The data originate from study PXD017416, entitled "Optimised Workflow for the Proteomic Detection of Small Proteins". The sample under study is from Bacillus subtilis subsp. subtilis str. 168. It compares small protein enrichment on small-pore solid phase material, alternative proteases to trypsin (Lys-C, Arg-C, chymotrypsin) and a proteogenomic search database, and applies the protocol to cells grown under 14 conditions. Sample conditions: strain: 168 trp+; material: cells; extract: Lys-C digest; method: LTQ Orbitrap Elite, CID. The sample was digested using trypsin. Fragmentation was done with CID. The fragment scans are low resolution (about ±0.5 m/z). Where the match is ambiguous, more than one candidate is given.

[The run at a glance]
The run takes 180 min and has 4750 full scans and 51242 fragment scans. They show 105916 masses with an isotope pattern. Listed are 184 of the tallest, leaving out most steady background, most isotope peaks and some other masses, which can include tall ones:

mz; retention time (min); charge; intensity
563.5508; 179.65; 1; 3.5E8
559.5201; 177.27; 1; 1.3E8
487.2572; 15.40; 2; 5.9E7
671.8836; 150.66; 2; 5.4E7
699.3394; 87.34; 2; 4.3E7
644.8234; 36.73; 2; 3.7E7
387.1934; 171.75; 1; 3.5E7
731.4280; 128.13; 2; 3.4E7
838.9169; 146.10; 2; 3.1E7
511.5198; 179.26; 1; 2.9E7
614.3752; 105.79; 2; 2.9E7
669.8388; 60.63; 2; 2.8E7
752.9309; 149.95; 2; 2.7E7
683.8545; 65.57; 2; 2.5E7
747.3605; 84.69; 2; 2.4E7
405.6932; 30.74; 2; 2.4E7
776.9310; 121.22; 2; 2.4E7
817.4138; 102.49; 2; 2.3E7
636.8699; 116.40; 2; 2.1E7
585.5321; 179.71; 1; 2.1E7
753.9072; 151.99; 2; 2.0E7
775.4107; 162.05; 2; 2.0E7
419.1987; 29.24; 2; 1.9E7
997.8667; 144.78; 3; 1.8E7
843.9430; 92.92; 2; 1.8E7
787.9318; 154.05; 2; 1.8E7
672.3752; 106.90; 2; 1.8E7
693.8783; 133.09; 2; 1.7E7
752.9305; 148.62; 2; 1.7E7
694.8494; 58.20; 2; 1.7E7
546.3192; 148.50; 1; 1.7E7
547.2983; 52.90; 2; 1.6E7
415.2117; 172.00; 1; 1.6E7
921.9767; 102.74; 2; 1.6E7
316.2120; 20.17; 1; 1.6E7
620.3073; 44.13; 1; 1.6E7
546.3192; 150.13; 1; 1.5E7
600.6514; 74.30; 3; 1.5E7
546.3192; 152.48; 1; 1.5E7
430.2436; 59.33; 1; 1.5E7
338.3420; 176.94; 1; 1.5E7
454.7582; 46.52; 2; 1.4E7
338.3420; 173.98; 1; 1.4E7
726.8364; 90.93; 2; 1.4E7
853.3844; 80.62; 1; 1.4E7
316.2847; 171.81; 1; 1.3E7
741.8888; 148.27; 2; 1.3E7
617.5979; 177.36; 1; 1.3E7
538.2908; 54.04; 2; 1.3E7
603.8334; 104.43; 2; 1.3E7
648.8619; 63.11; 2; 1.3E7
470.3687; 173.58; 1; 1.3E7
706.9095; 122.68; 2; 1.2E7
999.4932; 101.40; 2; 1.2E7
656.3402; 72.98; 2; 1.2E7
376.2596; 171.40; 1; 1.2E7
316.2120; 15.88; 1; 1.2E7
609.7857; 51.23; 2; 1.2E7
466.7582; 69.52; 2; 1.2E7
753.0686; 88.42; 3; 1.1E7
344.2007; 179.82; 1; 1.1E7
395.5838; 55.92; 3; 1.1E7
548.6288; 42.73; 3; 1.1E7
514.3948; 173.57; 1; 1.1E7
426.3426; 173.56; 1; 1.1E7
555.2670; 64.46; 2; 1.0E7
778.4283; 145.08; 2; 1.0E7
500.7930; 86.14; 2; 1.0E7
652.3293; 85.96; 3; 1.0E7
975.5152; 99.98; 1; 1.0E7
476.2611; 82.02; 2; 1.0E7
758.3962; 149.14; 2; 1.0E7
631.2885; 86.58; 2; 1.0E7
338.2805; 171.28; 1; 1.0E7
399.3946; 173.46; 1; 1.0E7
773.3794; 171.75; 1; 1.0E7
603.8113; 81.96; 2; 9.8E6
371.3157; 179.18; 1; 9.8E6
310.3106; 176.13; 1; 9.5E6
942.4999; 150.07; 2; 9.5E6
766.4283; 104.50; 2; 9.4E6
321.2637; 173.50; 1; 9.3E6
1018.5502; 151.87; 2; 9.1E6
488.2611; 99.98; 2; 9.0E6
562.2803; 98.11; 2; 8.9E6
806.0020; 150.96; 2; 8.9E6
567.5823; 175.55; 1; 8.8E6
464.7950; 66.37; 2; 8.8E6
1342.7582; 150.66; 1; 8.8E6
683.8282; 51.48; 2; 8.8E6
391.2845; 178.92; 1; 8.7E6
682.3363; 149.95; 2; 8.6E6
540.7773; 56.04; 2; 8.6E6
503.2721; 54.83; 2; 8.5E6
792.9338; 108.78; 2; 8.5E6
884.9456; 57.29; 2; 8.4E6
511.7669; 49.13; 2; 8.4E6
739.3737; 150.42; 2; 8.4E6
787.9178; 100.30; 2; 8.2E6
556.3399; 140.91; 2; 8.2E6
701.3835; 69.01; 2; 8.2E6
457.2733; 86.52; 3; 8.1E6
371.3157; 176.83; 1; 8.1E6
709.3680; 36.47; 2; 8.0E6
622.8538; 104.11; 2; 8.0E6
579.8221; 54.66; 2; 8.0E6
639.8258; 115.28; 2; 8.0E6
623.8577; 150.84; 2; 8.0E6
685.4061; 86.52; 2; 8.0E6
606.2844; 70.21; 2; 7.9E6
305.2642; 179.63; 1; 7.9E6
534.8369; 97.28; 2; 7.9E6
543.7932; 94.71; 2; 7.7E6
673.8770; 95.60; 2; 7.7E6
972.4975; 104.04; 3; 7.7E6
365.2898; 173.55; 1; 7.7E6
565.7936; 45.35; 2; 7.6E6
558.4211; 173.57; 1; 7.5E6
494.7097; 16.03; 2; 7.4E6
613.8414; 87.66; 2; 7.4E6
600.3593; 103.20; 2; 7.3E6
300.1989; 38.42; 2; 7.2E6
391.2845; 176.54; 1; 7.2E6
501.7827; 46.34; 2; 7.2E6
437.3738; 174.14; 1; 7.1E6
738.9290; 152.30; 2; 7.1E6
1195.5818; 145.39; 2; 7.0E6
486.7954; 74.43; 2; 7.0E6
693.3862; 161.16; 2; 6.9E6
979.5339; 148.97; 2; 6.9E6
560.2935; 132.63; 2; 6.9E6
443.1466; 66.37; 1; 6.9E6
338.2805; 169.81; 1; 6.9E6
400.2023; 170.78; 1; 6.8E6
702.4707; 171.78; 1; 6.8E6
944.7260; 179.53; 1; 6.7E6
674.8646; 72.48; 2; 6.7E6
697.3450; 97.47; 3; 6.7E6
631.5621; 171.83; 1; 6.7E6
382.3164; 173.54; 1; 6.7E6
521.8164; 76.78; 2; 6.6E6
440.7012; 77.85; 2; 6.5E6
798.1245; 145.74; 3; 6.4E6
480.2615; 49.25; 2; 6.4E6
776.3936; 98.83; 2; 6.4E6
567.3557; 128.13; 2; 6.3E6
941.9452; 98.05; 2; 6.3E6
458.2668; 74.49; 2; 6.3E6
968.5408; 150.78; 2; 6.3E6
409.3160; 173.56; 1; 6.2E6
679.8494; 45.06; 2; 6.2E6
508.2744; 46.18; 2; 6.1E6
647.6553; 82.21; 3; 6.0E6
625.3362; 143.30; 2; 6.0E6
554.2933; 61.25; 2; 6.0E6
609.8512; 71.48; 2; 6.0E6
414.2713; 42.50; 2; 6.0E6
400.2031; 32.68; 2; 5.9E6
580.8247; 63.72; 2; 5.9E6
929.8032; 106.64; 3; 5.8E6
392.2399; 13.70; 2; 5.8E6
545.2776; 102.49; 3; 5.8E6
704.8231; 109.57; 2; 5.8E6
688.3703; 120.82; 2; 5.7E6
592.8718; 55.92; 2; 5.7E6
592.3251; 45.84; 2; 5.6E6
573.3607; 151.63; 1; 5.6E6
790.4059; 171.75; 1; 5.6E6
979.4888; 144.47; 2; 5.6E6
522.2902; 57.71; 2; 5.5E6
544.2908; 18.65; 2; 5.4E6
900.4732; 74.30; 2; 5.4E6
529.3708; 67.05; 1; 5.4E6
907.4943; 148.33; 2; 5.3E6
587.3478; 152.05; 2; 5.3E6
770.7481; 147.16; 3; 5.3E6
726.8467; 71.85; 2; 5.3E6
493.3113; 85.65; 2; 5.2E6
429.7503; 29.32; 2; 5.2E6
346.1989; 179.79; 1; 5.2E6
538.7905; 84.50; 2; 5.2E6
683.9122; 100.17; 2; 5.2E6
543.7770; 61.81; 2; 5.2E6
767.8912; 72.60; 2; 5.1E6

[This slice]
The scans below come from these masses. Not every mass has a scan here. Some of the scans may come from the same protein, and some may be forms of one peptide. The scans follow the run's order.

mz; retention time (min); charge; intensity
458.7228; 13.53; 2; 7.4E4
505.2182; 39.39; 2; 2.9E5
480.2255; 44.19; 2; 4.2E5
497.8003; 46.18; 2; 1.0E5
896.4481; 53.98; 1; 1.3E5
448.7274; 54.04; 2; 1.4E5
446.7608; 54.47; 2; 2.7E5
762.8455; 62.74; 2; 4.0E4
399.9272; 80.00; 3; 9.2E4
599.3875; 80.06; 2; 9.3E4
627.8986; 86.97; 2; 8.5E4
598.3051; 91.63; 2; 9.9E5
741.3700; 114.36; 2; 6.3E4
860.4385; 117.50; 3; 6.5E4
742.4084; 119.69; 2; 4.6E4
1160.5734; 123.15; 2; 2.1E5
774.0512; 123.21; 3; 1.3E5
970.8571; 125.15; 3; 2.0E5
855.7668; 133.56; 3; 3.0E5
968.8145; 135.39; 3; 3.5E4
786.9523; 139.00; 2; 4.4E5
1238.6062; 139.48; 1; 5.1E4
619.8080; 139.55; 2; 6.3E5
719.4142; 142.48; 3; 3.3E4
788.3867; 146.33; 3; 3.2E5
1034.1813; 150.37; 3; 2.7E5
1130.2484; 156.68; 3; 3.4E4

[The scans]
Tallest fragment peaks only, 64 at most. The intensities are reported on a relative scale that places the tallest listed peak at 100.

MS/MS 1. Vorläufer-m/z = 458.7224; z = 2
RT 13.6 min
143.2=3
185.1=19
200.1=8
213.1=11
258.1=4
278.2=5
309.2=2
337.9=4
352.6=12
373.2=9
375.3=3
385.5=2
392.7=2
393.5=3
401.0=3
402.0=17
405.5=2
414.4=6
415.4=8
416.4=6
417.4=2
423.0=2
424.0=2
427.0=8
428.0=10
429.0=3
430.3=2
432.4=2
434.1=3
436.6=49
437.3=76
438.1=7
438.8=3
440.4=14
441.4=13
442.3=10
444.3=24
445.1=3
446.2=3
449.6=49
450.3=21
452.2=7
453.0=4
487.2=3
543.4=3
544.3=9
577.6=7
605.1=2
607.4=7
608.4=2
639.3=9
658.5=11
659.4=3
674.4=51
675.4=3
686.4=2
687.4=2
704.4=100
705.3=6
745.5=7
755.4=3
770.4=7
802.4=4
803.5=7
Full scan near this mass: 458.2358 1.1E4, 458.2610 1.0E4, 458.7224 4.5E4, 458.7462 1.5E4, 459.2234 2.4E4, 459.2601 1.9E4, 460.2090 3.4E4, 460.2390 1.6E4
Possible peptides: {"LVC[Carbamidomethyl]EHMK": 0.98}
Source protein: CTP synthase (pyrG, P13242)
Annotation: 278.2 (y2) | 415.4 (y3) | 544.3 (y4) | 704.4 (y5) | 352.6 (y5++) | 803.5 (y6) | 213.1 (b2) | 373.2 (b3) | 639.3 (b5) | 770.4 (b6) | 686.4 (y5-H2O) | 185.1 (a2) | 449.6 (precursor-H2O++) | 705.3 (y5 isotope)

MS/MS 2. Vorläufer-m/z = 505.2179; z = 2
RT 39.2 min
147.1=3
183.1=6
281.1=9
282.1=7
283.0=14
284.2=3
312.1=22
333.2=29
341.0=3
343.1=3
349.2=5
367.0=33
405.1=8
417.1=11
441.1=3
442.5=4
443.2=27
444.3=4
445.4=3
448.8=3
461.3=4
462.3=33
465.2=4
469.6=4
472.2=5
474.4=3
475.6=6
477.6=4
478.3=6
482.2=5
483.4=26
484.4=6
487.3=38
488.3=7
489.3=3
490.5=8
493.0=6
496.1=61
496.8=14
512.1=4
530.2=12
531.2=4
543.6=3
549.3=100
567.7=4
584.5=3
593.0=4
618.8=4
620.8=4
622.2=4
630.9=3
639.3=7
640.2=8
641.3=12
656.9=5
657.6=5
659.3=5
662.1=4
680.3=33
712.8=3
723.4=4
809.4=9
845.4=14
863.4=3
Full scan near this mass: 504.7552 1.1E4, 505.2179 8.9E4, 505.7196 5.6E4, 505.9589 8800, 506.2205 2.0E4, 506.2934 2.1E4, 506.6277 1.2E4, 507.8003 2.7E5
Possible peptides: {"EAEMSEWK": 0.99}
Source protein: CTP synthase (pyrG, P13242)
Annotation: 147.1 (y1) | 333.2 (y2) | 462.3 (y3) | 549.3 (y4) | 680.3 (y5) | 809.4 (y6) | 405.1 (y6++) | 461.3 (b4) | 183.1 (b2-H2O) | 312.1 (b3-H2O) | 443.2 (b4-H2O) | 530.2 (b5-H2O) | 659.3 (b6-H2O) | 845.4 (b7-H2O) | 496.1 (precursor-H2O++)

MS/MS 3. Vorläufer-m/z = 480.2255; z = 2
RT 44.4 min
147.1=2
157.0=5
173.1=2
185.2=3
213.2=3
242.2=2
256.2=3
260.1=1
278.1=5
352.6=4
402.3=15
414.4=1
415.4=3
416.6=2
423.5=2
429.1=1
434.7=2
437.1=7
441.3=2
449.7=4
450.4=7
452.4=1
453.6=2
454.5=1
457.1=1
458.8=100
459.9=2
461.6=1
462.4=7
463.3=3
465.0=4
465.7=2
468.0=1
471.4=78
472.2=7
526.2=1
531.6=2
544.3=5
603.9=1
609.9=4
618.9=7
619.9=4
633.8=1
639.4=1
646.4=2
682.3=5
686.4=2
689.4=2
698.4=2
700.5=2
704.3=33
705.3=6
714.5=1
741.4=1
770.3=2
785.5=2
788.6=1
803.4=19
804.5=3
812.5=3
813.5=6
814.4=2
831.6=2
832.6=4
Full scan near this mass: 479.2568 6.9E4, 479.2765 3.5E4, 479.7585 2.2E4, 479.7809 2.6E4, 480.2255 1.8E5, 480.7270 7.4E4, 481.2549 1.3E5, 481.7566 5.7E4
Against scan 1, this peptide measures about 43.01 Da heavier. Shared peaks include scan 1's y2, y4, y5, y5++ and y6. Moved by the same mass: that scan's b2 to 256.2, b5 to 682.3, b6 to 813.5.
Possible peptides: {"[Carbamyl]-LVC[Carbamidomethyl]EHMK": 0.90}
Source protein: CTP synthase (pyrG, P13242)
Annotation: 147.1 (y1) | 278.1 (y2) | 544.3 (y4) | 704.3 (y5) | 352.6 (y5++) | 803.4 (y6) | 402.3 (y6++) | 157.0 (b1) | 256.2 (b2) | 682.3 (b5) | 813.5 (b6) | 471.4 (precursor-H2O++) | 705.3 (y5 isotope) | 804.5 (y6 isotope) | 814.4 (b6 isotope)

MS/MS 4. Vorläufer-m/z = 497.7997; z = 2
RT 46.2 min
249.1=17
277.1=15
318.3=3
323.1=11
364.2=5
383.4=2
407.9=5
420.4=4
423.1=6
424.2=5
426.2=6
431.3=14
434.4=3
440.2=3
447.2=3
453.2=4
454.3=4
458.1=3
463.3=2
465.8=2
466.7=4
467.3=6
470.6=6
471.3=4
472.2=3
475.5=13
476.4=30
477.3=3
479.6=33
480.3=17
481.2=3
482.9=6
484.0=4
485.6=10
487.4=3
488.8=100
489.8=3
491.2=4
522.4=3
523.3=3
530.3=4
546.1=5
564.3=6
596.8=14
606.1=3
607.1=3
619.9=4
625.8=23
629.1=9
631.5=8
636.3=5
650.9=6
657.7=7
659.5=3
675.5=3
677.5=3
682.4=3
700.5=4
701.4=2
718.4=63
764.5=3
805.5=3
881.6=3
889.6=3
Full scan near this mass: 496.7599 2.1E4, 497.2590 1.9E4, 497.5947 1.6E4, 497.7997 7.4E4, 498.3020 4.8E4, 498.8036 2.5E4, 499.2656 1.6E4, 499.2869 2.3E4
Possible peptides: {"IYSTVLK[Carbamyl]K": 0.85, "IYSTVLKK[Carbamyl]": 0.05}
Source protein: CTP synthase (pyrG, P13242)
Annotation under the best match: 318.3 (y2) | 431.3 (y3) | 530.3 (y4) | 631.5 (y5) | 718.4 (y6) | 881.6 (y7) | 277.1 (b2) | 364.2 (b3) | 564.3 (b5) | 677.5 (b6) | 700.5 (y6-H2O) | 447.2 (b4-H2O) | 659.5 (b6-H2O) | 249.1 (a2) | 488.8 (precursor-H2O++)

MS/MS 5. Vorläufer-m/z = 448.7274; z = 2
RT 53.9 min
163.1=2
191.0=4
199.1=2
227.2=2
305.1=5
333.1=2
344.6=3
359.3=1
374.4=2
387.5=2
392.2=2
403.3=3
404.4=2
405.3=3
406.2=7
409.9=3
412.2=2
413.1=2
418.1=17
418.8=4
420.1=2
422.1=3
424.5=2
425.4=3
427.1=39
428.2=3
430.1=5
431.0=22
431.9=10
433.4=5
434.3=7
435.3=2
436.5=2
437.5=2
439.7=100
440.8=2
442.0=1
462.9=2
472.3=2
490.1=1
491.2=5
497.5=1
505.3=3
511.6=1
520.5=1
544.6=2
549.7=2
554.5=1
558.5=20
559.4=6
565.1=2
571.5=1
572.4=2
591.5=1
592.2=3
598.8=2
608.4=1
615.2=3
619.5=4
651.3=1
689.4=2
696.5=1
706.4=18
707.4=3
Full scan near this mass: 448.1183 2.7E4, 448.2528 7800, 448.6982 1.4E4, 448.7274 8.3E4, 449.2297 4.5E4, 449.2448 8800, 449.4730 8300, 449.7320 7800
Possible peptides: {"[Carbamyl]-FSNVTTGK": 0.90}
Source protein: CTP synthase (pyrG, P13242)
Annotation: 305.1 (y3) | 406.2 (y4) | 505.3 (y5) | 619.5 (y6) | 706.4 (y7) | 191.0 (b1) | 491.2 (b4) | 592.2 (b5) | 163.1 (a1) | 439.7 (precursor-H2O++) | 707.4 (y7 isotope)

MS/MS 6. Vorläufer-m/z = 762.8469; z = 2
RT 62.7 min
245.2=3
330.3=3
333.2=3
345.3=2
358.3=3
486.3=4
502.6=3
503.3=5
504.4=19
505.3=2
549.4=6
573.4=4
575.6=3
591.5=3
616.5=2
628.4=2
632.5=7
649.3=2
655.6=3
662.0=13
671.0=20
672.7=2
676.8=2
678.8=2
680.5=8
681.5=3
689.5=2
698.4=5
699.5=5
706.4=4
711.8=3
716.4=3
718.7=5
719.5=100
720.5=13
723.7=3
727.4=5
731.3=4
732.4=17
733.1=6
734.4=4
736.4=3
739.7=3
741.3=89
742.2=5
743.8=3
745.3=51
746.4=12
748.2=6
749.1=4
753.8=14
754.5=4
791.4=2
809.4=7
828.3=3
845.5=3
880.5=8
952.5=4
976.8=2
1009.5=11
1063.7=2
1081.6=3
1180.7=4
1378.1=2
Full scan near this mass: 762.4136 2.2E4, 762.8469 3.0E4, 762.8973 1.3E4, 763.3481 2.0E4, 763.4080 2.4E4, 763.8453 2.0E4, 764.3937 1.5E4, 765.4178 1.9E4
Relative to scan 2, this peptide measures about 515.26 Da heavier. Shared peaks include scan 2's y2, y4, y5 and y6.
Possible peptides: {"LAC[Carbamidomethyl]K[Carbamyl]EAEMSEWK": 0.90}
Source protein: CTP synthase (pyrG, P13242)
Annotation: 333.2 (y2) | 549.4 (y4) | 680.5 (y5) | 809.4 (y6) | 880.5 (y7) | 1009.5 (y8) | 1180.7 (y9) | 671.0 (y10++) | 706.4 (y11++) | 345.3 (b3) | 716.4 (b6) | 845.5 (b7) | 1063.7 (b9) | 791.4 (y6-H2O) | 662.0 (y10-H2O++) | 628.4 (b5-NH3) | 698.4 (b6-H2O) | 753.8 (precursor-H2O++) | 681.5 (y5 isotope)

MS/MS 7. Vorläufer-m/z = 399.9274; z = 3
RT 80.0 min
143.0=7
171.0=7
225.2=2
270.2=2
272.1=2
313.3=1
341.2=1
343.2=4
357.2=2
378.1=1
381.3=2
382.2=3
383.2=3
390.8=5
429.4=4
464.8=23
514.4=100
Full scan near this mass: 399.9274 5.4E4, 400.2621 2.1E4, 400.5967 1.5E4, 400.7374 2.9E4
Possible peptides: {"GIVAASLGRLLK": 0.90}
Source protein: CTP synthase (pyrG, P13242)
Annotation: 429.4 (y8++) | 464.8 (y9++) | 514.4 (y10++) | 171.0 (b2) | 270.2 (b3) | 341.2 (b4) | 143.0 (a2)

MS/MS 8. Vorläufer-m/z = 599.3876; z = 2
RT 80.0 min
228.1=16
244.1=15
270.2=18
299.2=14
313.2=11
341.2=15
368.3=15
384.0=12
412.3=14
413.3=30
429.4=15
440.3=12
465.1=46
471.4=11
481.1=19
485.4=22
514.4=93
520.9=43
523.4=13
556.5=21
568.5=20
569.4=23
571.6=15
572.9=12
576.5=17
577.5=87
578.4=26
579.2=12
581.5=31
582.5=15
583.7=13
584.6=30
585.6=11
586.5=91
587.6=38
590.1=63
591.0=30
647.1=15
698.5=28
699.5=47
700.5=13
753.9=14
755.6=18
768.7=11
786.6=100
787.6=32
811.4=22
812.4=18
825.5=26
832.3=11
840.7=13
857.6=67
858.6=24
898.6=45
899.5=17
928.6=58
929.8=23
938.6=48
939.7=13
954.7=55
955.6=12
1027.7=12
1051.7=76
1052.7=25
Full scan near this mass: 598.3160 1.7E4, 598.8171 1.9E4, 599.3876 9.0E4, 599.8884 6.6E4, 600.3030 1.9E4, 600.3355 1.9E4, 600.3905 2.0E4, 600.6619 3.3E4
Same neutral mass as scan 7, in a different charge state and at about the same time. The peaks in common include scan 7's b3, b4, y8++, y9++ and y10++.
Possible peptides: {"GIVAASLGRLLK": 0.99}
Source protein: CTP synthase (pyrG, P13242)
Annotation: 586.5 (y5) | 699.5 (y6) | 786.6 (y7) | 857.6 (y8) | 429.4 (y8++) | 928.6 (y9) | 465.1 (y9++) | 1027.7 (y10) | 514.4 (y10++) | 270.2 (b3) | 341.2 (b4) | 412.3 (b5) | 825.5 (b9) | 413.3 (b9++) | 938.6 (b10) | 1051.7 (b11) | 568.5 (y5-H2O) | 569.4 (y5-NH3) | 313.2 (a4) | 590.1 (precursor-H2O++) | 587.6 (y5 isotope) | 700.5 (y6 isotope) | 787.6 (y7 isotope) | 858.6 (y8 isotope) | 929.8 (y9 isotope) | 939.7 (b10 isotope) | 1052.7 (b11 isotope)

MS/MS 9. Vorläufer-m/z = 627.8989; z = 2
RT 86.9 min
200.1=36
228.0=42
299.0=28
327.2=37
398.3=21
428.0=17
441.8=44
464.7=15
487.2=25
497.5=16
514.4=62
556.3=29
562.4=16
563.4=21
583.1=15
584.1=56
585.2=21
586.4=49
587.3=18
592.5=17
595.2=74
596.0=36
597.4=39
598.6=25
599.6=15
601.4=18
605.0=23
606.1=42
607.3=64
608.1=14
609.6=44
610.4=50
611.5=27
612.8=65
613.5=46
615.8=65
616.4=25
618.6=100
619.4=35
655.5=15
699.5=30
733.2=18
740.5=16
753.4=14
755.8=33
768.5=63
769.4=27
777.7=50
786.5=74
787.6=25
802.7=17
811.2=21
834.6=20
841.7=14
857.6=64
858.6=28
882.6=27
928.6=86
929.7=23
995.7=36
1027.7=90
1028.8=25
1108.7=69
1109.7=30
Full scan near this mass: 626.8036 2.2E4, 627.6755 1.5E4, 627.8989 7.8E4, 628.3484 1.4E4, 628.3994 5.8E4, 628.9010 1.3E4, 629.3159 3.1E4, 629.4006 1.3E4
Relative to scan 8, this peptide measures about 57.02 Da heavier. The peaks in common include that scan's y5, y6, y7, y8, y9, y9++, y10 and y10++. Shifted by that mass, divided by the ion's charge: that scan's b3 to 327.2, b4 to 398.3, b9 to 882.6, b9++ to 441.8, b10 to 995.7.
Possible peptides: {"[Carbamidomethyl]-GIVAASLGRLLK": 0.60}
Source protein: CTP synthase (pyrG, P13242), if the peptide is right
Annotation: 586.4 (y5) | 699.5 (y6) | 786.5 (y7) | 857.6 (y8) | 928.6 (y9) | 464.7 (y9++) | 1027.7 (y10) | 514.4 (y10++) | 228.0 (b2) | 327.2 (b3) | 398.3 (b4) | 556.3 (b6) | 882.6 (b9) | 441.8 (b9++) | 995.7 (b10) | 1108.7 (b11) | 200.1 (a2) | 618.6 (precursor-H2O++) | 587.3 (y5 isotope) | 787.6 (y7 isotope) | 858.6 (y8 isotope) | 929.7 (y9 isotope) | 1028.8 (y10 isotope) | 1109.7 (b11 isotope)

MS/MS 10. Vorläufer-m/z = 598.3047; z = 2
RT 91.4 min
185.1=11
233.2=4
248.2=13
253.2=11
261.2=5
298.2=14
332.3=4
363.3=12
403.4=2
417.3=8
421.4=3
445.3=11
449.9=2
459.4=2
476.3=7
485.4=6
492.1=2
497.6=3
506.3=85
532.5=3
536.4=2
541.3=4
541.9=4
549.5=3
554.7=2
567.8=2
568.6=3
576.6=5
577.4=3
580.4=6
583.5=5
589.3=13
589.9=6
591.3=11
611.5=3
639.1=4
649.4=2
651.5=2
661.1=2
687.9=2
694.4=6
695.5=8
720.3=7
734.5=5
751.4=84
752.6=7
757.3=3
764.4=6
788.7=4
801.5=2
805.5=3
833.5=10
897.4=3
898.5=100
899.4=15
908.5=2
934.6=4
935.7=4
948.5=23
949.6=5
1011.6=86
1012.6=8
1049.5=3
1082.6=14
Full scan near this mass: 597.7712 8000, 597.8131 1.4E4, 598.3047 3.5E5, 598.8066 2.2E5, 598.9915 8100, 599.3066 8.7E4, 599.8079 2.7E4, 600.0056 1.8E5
Possible peptides: {"IALFC[Carbamidomethyl]DIDTK": 0.99}
Source protein: CTP synthase (pyrG, P13242)
Annotation: 248.2 (y2) | 363.3 (y3) | 476.3 (y4) | 591.3 (y5) | 751.4 (y6) | 898.5 (y7) | 449.9 (y7++) | 1011.6 (y8) | 506.3 (y8++) | 1082.6 (y9) | 541.9 (y9++) | 185.1 (b2) | 298.2 (b3) | 445.3 (b4) | 720.3 (b6) | 833.5 (b7) | 948.5 (b8) | 1049.5 (b9) | 459.4 (y4-NH3) | 417.3 (a4) | 589.3 (precursor-H2O++) | 752.6 (y6 isotope) | 899.4 (y7 isotope) | 949.6 (b8 isotope) | 1012.6 (y8 isotope)

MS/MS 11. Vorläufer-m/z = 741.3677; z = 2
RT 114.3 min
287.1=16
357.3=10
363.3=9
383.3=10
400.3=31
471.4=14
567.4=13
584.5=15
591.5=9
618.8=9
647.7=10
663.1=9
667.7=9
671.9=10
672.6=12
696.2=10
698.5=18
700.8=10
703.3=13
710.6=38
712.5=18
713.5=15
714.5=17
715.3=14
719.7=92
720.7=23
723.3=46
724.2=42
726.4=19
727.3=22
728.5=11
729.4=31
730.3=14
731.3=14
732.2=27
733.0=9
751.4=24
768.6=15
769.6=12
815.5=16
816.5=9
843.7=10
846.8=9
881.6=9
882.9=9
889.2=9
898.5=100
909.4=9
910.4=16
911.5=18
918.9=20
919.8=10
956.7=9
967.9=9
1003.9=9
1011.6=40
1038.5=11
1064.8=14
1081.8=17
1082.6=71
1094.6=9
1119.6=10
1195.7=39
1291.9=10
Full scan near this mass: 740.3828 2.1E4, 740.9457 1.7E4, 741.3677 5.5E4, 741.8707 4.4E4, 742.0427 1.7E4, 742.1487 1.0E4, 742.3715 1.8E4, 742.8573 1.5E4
Compared with scan 10, the neutral mass is about 286.13 Da heavier. Recurring here: scan 10's y3, y5, y6, y7, y8 and y9. Shifted by that mass: scan 10's b2 to 471.4 (b4 here), b3 to 584.5 (b5 here), b7 to 1119.6 (b9 here).
Possible peptides: {"DK[Carbamyl]IALFC[Carbamidomethyl]DIDTK": 0.85, "[Carbamyl]-DKIALFC[Carbamidomethyl]DIDTK": 0.05}
Source protein: CTP synthase (pyrG, P13242)
Annotation under the best match: 363.3 (y3) | 591.5 (y5) | 751.4 (y6) | 898.5 (y7) | 1011.6 (y8) | 1082.6 (y9) | 1195.7 (y10) | 287.1 (b2) | 400.3 (b3) | 471.4 (b4) | 584.5 (b5) | 1119.6 (b9) | 383.3 (b3-NH3) | 567.4 (b5-NH3) | 714.5 (b6-NH3)

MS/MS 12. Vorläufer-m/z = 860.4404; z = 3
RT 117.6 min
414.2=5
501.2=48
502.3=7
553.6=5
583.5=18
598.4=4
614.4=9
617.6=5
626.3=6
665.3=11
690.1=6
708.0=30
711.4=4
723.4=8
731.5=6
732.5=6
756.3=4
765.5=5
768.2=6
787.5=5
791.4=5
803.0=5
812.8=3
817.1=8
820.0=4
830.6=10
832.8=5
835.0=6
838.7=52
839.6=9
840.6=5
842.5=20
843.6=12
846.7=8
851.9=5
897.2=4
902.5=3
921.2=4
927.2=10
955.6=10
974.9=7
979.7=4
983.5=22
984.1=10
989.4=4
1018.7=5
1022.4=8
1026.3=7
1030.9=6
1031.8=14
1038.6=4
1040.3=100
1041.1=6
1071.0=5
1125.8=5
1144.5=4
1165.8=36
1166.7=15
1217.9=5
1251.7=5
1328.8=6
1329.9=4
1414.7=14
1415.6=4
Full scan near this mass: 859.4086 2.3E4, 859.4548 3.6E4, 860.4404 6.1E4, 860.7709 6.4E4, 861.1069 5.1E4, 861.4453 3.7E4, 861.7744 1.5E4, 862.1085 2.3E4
Possible peptides: {"[Carbamidomethyl]-GAHSAEIDPSTQYPIIDLLPEQK": 0.65, "GAH[Carbamidomethyl]SAEIDPSTQYPIIDLLPEQK": 0.05}
Source protein: CTP synthase (pyrG, P13242), if the peptide is right
Annotation under the best match: 501.2 (y4) | 614.4 (y5) | 842.5 (y7) | 955.6 (y8) | 1165.8 (y10) | 583.5 (y10++) | 1328.8 (y11) | 665.3 (y11++) | 723.4 (b7) | 1022.4 (b10) | 1251.7 (b12) | 626.3 (b12++) | 1414.7 (b13) | 708.0 (b13++) | 927.2 (b17++) | 983.5 (b18++) | 1040.3 (b19++) | 502.3 (y4 isotope) | 843.6 (y7 isotope) | 1166.7 (y10 isotope) | 1329.9 (y11 isotope) | 1415.6 (b13 isotope)

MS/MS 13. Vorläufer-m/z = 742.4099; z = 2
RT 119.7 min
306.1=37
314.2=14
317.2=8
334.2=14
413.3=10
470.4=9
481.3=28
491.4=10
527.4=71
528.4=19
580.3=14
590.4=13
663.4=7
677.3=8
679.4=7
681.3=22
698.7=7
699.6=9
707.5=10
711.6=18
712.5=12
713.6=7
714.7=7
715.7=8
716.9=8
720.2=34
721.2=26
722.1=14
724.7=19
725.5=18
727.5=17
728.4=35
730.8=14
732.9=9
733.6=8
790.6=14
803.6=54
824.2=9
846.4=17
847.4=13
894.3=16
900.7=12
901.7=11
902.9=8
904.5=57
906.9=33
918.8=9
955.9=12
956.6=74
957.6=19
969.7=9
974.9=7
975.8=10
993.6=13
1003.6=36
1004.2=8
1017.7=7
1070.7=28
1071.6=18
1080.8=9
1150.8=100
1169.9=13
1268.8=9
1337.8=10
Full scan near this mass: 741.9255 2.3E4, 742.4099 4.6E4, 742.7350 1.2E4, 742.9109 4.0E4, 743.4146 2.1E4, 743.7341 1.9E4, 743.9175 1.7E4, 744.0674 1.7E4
Possible peptides: {"[Carbamidomethyl]-YIFVTGGVVSSLGK": 0.70}
Source protein: CTP synthase (pyrG, P13242), if the peptide is right
Annotation: 317.2 (y3) | 491.4 (y5) | 590.4 (y6) | 803.6 (y9) | 904.5 (y10) | 1003.6 (y11) | 1150.8 (y12) | 334.2 (b2) | 481.3 (b3) | 580.3 (b4) | 681.3 (b5) | 993.6 (b9) | 1337.8 (b13) | 663.4 (b5-H2O) | 306.1 (a2) | 733.6 (precursor-H2O++)

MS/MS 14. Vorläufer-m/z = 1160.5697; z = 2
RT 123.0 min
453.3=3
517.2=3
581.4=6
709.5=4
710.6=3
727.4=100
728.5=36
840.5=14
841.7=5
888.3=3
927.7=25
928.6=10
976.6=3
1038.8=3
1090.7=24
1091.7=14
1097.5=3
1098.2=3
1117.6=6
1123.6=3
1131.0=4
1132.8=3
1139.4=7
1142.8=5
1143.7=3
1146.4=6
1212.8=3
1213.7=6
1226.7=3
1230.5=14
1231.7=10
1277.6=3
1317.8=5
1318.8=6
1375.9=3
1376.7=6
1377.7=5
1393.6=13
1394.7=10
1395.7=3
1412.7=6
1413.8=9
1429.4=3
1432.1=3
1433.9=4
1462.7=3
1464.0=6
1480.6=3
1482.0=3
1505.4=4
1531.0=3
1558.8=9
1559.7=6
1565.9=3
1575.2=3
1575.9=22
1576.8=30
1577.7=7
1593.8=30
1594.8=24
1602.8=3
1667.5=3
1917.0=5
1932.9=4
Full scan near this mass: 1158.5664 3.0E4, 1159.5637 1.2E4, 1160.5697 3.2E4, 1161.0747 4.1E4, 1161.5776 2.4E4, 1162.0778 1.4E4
Possible peptides: {"AVIEC[Carbamidomethyl]EDADNLYSIPLELQK": 0.90}
Source protein: CTP synthase (pyrG, P13242)
Annotation: 517.2 (y4) | 727.4 (y6) | 840.5 (y7) | 927.7 (y8) | 1090.7 (y9) | 1317.8 (y11) | 888.3 (b8) | 1117.6 (b10) | 1230.5 (b11) | 1393.6 (b12) | 1480.6 (b13) | 1593.8 (b14) | 1932.9 (b17) | 709.5 (y6-H2O) | 1376.7 (b12-NH3) | 1462.7 (b13-H2O) | 1576.8 (b14-NH3) | 728.5 (y6 isotope) | 841.7 (y7 isotope) | 928.6 (y8 isotope) | 1091.7 (y9 isotope) | 1231.7 (b11 isotope) | 1377.7 (b12-NH3 isotope) | 1394.7 (b12 isotope) | 1577.7 (b14-NH3 isotope) | 1594.8 (b14 isotope)

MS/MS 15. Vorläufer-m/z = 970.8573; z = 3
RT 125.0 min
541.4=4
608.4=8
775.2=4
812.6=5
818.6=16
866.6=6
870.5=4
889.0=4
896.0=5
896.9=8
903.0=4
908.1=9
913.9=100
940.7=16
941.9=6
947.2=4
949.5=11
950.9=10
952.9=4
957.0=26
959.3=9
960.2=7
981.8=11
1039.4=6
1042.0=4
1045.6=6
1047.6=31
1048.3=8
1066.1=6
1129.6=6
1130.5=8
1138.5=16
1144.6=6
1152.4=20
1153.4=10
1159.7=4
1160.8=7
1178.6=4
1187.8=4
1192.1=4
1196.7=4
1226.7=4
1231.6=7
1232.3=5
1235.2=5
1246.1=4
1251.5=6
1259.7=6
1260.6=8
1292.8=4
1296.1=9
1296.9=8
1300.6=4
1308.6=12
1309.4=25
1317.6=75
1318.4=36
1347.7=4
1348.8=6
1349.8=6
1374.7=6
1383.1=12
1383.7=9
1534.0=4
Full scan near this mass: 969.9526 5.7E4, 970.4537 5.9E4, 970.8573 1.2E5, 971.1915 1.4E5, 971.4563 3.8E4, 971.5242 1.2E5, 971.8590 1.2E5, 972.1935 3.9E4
Possible peptides: {"[Carbamyl]-ELRSLGIQPNIIVVRTEMPISQDMK": 0.80}
Source protein: CTP synthase (pyrG, P13242), if the peptide is right
Annotation: 608.4 (y5) | 818.6 (y7) | 949.5 (y8) | 1534.0 (y13) | 1192.1 (y21++) | 1235.2 (y22++) | 913.9 (y24+++) | 812.6 (b7) | 940.7 (b8) | 866.6 (b15++) | 981.8 (b17++) | 1047.6 (b18++) | 1152.4 (b20++) | 1317.6 (b23++) | 1383.1 (b24++) | 941.9 (b8 isotope)

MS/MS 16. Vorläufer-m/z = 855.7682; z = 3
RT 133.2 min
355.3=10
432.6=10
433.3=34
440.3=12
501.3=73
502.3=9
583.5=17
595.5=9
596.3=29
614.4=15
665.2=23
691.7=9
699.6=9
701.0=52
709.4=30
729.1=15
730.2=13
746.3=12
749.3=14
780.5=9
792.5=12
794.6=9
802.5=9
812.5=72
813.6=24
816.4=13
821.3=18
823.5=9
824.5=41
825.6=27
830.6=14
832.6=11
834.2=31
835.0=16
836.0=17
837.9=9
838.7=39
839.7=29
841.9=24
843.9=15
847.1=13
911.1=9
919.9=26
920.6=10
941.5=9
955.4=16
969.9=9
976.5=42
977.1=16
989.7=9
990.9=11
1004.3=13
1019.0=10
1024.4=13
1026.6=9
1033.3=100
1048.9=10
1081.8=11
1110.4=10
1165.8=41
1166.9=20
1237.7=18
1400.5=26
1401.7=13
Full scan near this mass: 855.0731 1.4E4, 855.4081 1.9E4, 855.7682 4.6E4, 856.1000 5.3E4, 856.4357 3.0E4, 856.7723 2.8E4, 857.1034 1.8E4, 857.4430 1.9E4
Possible peptides: {"[Carbamyl]-GAHSAEIDPSTQYPIIDLLPEQK": 0.75}
Source protein: CTP synthase (pyrG, P13242), if the peptide is right
Annotation: 501.3 (y4) | 614.4 (y5) | 955.4 (y8) | 1165.8 (y10) | 583.5 (y10++) | 665.2 (y11++) | 729.1 (y12++) | 596.3 (b6) | 709.4 (b7) | 355.3 (b7++) | 824.5 (b8) | 1237.7 (b12) | 1400.5 (b13) | 701.0 (b13++) | 749.3 (b14++) | 976.5 (b18++) | 1033.3 (b19++) | 1081.8 (b20++) | 911.1 (b17-H2O++) | 502.3 (y4 isotope) | 825.6 (b8 isotope) | 1166.9 (y10 isotope) | 1401.7 (b13 isotope)

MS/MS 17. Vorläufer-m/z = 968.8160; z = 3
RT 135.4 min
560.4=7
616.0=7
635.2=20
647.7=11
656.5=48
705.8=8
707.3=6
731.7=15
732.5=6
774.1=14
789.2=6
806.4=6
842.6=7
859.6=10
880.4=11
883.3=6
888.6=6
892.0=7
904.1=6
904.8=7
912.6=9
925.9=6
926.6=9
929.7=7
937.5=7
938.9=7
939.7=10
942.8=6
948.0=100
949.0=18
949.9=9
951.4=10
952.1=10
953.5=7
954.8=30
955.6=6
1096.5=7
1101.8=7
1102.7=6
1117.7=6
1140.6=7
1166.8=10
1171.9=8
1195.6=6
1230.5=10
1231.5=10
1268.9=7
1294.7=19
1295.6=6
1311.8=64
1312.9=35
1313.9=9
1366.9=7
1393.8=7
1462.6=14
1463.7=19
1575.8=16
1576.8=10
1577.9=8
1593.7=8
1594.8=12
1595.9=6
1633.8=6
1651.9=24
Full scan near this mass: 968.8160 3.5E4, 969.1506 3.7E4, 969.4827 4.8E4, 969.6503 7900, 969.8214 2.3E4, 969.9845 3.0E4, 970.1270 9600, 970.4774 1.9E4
Possible peptides: {"AVIEC[Carbamidomethyl]EDADNLYSIPLELQK[Carbamyl]QGLDK": 0.40}
Source protein: CTP synthase (pyrG, P13242), if the peptide is right
Annotation: 560.4 (y5) | 859.6 (y7) | 1101.8 (y9) | 1311.8 (y11) | 656.5 (y11++) | 951.4 (y16++) | 635.2 (y16+++) | 1166.8 (y20++) | 912.6 (y23+++) | 888.6 (b8) | 1117.7 (b10) | 1230.5 (b11) | 1393.8 (b12) | 1593.7 (b14) | 842.6 (y7-NH3) | 1294.7 (y11-NH3) | 1462.6 (b13-H2O) | 1463.7 (b13-NH3) | 1575.8 (b14-H2O) | 731.7 (y6 or b13-H2O++) | 1295.6 (y11-NH3 isotope) | 1312.9 (y11 isotope) | 1576.8 (b14-H2O isotope)

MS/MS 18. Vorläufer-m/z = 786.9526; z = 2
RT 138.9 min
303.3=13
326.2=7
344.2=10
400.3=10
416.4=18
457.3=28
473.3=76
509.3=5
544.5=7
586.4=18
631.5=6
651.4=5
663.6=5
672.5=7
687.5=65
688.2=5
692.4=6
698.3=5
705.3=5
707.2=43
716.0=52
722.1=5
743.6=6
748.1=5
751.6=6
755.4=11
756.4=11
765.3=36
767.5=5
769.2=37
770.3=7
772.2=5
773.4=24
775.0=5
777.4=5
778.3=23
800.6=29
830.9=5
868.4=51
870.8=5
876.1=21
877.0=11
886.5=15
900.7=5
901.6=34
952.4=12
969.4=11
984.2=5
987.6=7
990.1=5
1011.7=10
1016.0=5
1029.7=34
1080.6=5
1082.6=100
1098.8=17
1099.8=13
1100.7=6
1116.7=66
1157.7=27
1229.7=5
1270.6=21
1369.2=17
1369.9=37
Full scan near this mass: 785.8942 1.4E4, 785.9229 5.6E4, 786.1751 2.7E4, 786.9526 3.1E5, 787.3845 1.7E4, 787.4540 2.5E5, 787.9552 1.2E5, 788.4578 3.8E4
Possible peptides: {"[Carbamyl]-VSNLSQTITIGLVGK": 0.90}
Source protein: CTP synthase (pyrG, P13242)
Annotation: 303.3 (y3) | 416.4 (y4) | 473.3 (y5) | 586.4 (y6) | 687.5 (y7) | 800.6 (y8) | 901.6 (y9) | 1029.7 (y10) | 1116.7 (y11) | 1229.7 (y12) | 716.0 (y14++) | 344.2 (b3) | 457.3 (b4) | 773.4 (b7) | 886.5 (b8) | 987.6 (b9) | 1100.7 (b10) | 1157.7 (b11) | 1270.6 (b12) | 1369.9 (b13) | 1011.7 (y10-H2O) | 1098.8 (y11-H2O) | 326.2 (b3-H2O) | 755.4 (b7-H2O) | 756.4 (b7-NH3) | 868.4 (b8-H2O) | 1082.6 (b10-H2O) | 1099.8 (y11-H2O isotope)

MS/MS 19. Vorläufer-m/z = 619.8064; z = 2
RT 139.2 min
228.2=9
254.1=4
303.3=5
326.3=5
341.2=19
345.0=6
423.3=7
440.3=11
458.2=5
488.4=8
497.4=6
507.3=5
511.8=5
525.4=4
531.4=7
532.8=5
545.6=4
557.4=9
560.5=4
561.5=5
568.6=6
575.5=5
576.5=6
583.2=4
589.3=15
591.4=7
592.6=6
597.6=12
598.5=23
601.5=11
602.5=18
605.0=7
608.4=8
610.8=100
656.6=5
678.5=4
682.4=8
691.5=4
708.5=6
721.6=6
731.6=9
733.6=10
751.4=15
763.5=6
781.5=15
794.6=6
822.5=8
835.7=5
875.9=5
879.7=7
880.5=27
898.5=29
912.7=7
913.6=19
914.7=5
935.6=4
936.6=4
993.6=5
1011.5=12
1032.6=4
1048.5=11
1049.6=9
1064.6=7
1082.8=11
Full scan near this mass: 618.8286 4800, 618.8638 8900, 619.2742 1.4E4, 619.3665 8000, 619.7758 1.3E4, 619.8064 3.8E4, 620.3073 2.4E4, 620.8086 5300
Compared with scan 10, the neutral mass is about 43.00 Da heavier. Recurring here: scan 10's y5, y6, y7, y8 and y9. Shifted by that mass: that scan's b2 to 228.2, b3 to 341.2, b4 to 488.4, b6 to 763.5.
Possible peptides: {"[Carbamyl]-IALFC[Carbamidomethyl]DIDTK": 0.85}
Source protein: CTP synthase (pyrG, P13242)
Annotation: 591.4 (y5) | 751.4 (y6) | 898.5 (y7) | 1011.5 (y8) | 1082.8 (y9) | 228.2 (b2) | 341.2 (b3) | 488.4 (b4) | 763.5 (b6) | 458.2 (y4-H2O) | 880.5 (y7-H2O) | 993.6 (y8-H2O) | 610.8 (precursor-H2O++)

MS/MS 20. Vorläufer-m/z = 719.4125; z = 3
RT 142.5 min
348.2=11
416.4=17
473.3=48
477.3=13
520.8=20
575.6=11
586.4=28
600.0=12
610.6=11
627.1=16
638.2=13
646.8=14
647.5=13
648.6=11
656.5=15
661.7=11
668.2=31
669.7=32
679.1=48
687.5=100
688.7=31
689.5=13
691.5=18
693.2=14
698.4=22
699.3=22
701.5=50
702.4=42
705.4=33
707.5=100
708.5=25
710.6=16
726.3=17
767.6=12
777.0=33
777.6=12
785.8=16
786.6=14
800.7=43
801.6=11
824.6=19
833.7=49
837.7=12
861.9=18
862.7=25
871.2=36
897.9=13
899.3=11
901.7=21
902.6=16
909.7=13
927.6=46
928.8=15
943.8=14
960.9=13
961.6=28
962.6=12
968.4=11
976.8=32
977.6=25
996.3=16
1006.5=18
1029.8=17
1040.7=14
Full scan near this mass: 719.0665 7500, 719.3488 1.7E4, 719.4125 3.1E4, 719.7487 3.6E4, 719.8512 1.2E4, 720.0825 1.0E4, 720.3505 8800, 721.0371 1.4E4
Compared with scan 18, the neutral mass is about 583.33 Da heavier. Recurring here: scan 18's y4, y5, y6, y7, y8, y9 and y10. Moved by the same mass: that scan's b4 to 1040.7 (b9 here).
Possible peptides: {"[Carbamyl]-ELVNKVSNLSQTITIGLVGK": 0.60, "ELVNK[Carbamyl]VSNLSQTITIGLVGK": 0.20}
Source protein: CTP synthase (pyrG, P13242), if the peptide is right
Annotation under the best match: 416.4 (y4) | 473.3 (y5) | 586.4 (y6) | 687.5 (y7) | 800.7 (y8) | 901.7 (y9) | 1029.8 (y10) | 1040.7 (b9) | 679.1 (b12++) | 871.2 (b16++) | 833.7 (b15-H2O++) | 927.6 (b8 or b17++) | 688.7 (y7 isotope) | 801.6 (y8 isotope)

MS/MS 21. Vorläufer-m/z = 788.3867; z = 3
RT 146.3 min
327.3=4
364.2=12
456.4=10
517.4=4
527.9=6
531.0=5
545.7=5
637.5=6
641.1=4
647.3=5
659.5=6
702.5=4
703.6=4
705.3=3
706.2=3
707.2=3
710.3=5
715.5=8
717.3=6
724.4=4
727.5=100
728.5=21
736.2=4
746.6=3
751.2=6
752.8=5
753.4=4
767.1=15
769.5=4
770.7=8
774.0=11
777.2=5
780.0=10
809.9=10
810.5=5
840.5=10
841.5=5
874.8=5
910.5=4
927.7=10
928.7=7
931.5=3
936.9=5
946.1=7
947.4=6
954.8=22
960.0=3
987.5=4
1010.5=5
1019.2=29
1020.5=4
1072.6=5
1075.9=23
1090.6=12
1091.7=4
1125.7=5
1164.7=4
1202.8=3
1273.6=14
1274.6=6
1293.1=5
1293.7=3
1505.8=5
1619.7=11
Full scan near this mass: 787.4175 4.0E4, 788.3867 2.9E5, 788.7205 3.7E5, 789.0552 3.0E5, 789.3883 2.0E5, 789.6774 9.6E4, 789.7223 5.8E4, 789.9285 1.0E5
Compared with scan 14, this peptide measures about 43.01 Da heavier. Shared peaks include that scan's y4, y6, y7, y8 and y9. Shifted by that mass: that scan's b8 to 931.5, b11 to 1273.6.
Possible peptides: {"[Carbamyl]-AVIEC[Carbamidomethyl]EDADNLYSIPLELQK": 0.80}
Source protein: CTP synthase (pyrG, P13242), if the peptide is right
Annotation: 517.4 (y4) | 727.5 (y6) | 364.2 (y6++) | 840.5 (y7) | 927.7 (y8) | 1090.6 (y9) | 659.5 (y11++) | 954.8 (y16++) | 1019.2 (y17++) | 1075.9 (y18++) | 327.3 (b3) | 456.4 (b4) | 931.5 (b8) | 1273.6 (b11) | 637.5 (b11++) | 910.5 (y8-NH3) | 1072.6 (y9-H2O) | 753.4 (b13-H2O++) | 1619.7 (b14-NH3) | 809.9 (y14++ or b14-H2O++) | 728.5 (y6 isotope) | 841.5 (y7 isotope) | 928.7 (y8 isotope) | 1091.7 (y9 isotope) | 1274.6 (b11 isotope)

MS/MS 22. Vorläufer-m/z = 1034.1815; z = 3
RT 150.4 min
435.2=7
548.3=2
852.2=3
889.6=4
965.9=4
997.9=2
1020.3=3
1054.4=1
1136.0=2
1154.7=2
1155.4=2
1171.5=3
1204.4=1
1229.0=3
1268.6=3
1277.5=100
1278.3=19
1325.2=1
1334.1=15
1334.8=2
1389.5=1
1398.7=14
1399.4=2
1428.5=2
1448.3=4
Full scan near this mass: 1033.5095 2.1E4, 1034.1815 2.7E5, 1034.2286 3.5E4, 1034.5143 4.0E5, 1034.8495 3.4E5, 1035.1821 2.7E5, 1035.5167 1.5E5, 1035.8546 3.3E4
Possible peptides: {"[Carbamyl]-YVELPDAYISVVESLRHAGYAFDTDVK": 0.35}
Source protein: CTP synthase (pyrG, P13242), if the peptide is right
Annotation: 1171.5 (y21++) | 1229.0 (y22++) | 1277.5 (y23++) | 1334.1 (y24++) | 889.6 (y24+++) | 1398.7 (y25++) | 965.9 (y26+++) | 435.2 (b3) | 548.3 (b4)

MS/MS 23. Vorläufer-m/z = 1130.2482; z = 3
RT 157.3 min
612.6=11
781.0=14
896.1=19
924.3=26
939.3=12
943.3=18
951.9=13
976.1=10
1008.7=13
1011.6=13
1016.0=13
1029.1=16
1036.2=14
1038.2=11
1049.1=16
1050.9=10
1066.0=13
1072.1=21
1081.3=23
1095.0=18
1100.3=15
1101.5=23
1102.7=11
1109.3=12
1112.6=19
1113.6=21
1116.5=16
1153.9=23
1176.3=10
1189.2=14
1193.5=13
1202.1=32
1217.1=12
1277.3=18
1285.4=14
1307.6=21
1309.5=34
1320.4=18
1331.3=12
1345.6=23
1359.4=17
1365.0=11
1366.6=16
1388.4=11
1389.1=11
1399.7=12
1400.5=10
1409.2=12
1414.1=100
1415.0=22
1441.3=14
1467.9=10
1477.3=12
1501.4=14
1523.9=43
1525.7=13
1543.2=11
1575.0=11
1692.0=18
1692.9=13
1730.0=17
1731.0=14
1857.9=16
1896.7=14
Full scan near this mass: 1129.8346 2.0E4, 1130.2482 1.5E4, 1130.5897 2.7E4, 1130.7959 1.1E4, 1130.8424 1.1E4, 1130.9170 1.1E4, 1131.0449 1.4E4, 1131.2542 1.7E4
Possible peptides: unassigned

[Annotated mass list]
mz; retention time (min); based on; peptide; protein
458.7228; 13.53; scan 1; LVC[Carbamidomethyl]EHMK; pyrG
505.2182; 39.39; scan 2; EAEMSEWK; pyrG
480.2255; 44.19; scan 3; [Carbamyl]-LVC[Carbamidomethyl]EHMK; pyrG
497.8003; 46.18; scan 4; IYSTVLK[Carbamyl]K (site uncertain); pyrG
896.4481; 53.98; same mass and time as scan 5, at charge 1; [Carbamyl]-FSNVTTGK; pyrG
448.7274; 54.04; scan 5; [Carbamyl]-FSNVTTGK; pyrG
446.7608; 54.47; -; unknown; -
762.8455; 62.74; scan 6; LAC[Carbamidomethyl]K[Carbamyl]EAEMSEWK; pyrG
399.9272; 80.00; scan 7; GIVAASLGRLLK; pyrG
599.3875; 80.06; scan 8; GIVAASLGRLLK; pyrG
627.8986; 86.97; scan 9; [Carbamidomethyl]-GIVAASLGRLLK (uncertain); pyrG, if the peptide is right
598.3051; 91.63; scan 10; IALFC[Carbamidomethyl]DIDTK; pyrG
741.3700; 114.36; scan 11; DK[Carbamyl]IALFC[Carbamidomethyl]DIDTK (site uncertain); pyrG
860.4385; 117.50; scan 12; [Carbamidomethyl]-GAHSAEIDPSTQYPIIDLLPEQK (uncertain); pyrG, if the peptide is right
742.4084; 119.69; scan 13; [Carbamidomethyl]-YIFVTGGVVSSLGK (uncertain); pyrG, if the peptide is right
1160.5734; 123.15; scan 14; AVIEC[Carbamidomethyl]EDADNLYSIPLELQK; pyrG
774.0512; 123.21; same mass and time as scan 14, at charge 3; AVIEC[Carbamidomethyl]EDADNLYSIPLELQK; pyrG
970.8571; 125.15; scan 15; [Carbamyl]-ELRSLGIQPNIIVVRTEMPISQDMK (uncertain); pyrG, if the peptide is right
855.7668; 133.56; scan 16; [Carbamyl]-GAHSAEIDPSTQYPIIDLLPEQK (uncertain); pyrG, if the peptide is right
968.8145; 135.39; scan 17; AVIEC[Carbamidomethyl]EDADNLYSIPLELQK[Carbamyl]QGLDK (only a guess); pyrG, if the peptide is right
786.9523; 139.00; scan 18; [Carbamyl]-VSNLSQTITIGLVGK; pyrG
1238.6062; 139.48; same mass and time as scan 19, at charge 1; [Carbamyl]-IALFC[Carbamidomethyl]DIDTK; pyrG
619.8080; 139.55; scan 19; [Carbamyl]-IALFC[Carbamidomethyl]DIDTK; pyrG
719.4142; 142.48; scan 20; [Carbamyl]-ELVNKVSNLSQTITIGLVGK (uncertain); pyrG, if the peptide is right
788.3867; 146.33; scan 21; [Carbamyl]-AVIEC[Carbamidomethyl]EDADNLYSIPLELQK (uncertain); pyrG, if the peptide is right
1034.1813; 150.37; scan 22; [Carbamyl]-YVELPDAYISVVESLRHAGYAFDTDVK (only a guess); pyrG, if the peptide is right
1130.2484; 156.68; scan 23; unknown; -

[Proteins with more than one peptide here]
- Scans 1, 2, 3, 4, 5, 6, 7, 8, 10, 11, 14, 18 and 19: 10 peptides of CTP synthase (pyrG, P13242). These scans cover residues 18-29, 86-101, 223-254, 260-278 and 284-298 of its 535 residues. Scans 9, 12, 13, 15, 16, 17, 20, 21 and 22 may belong here too.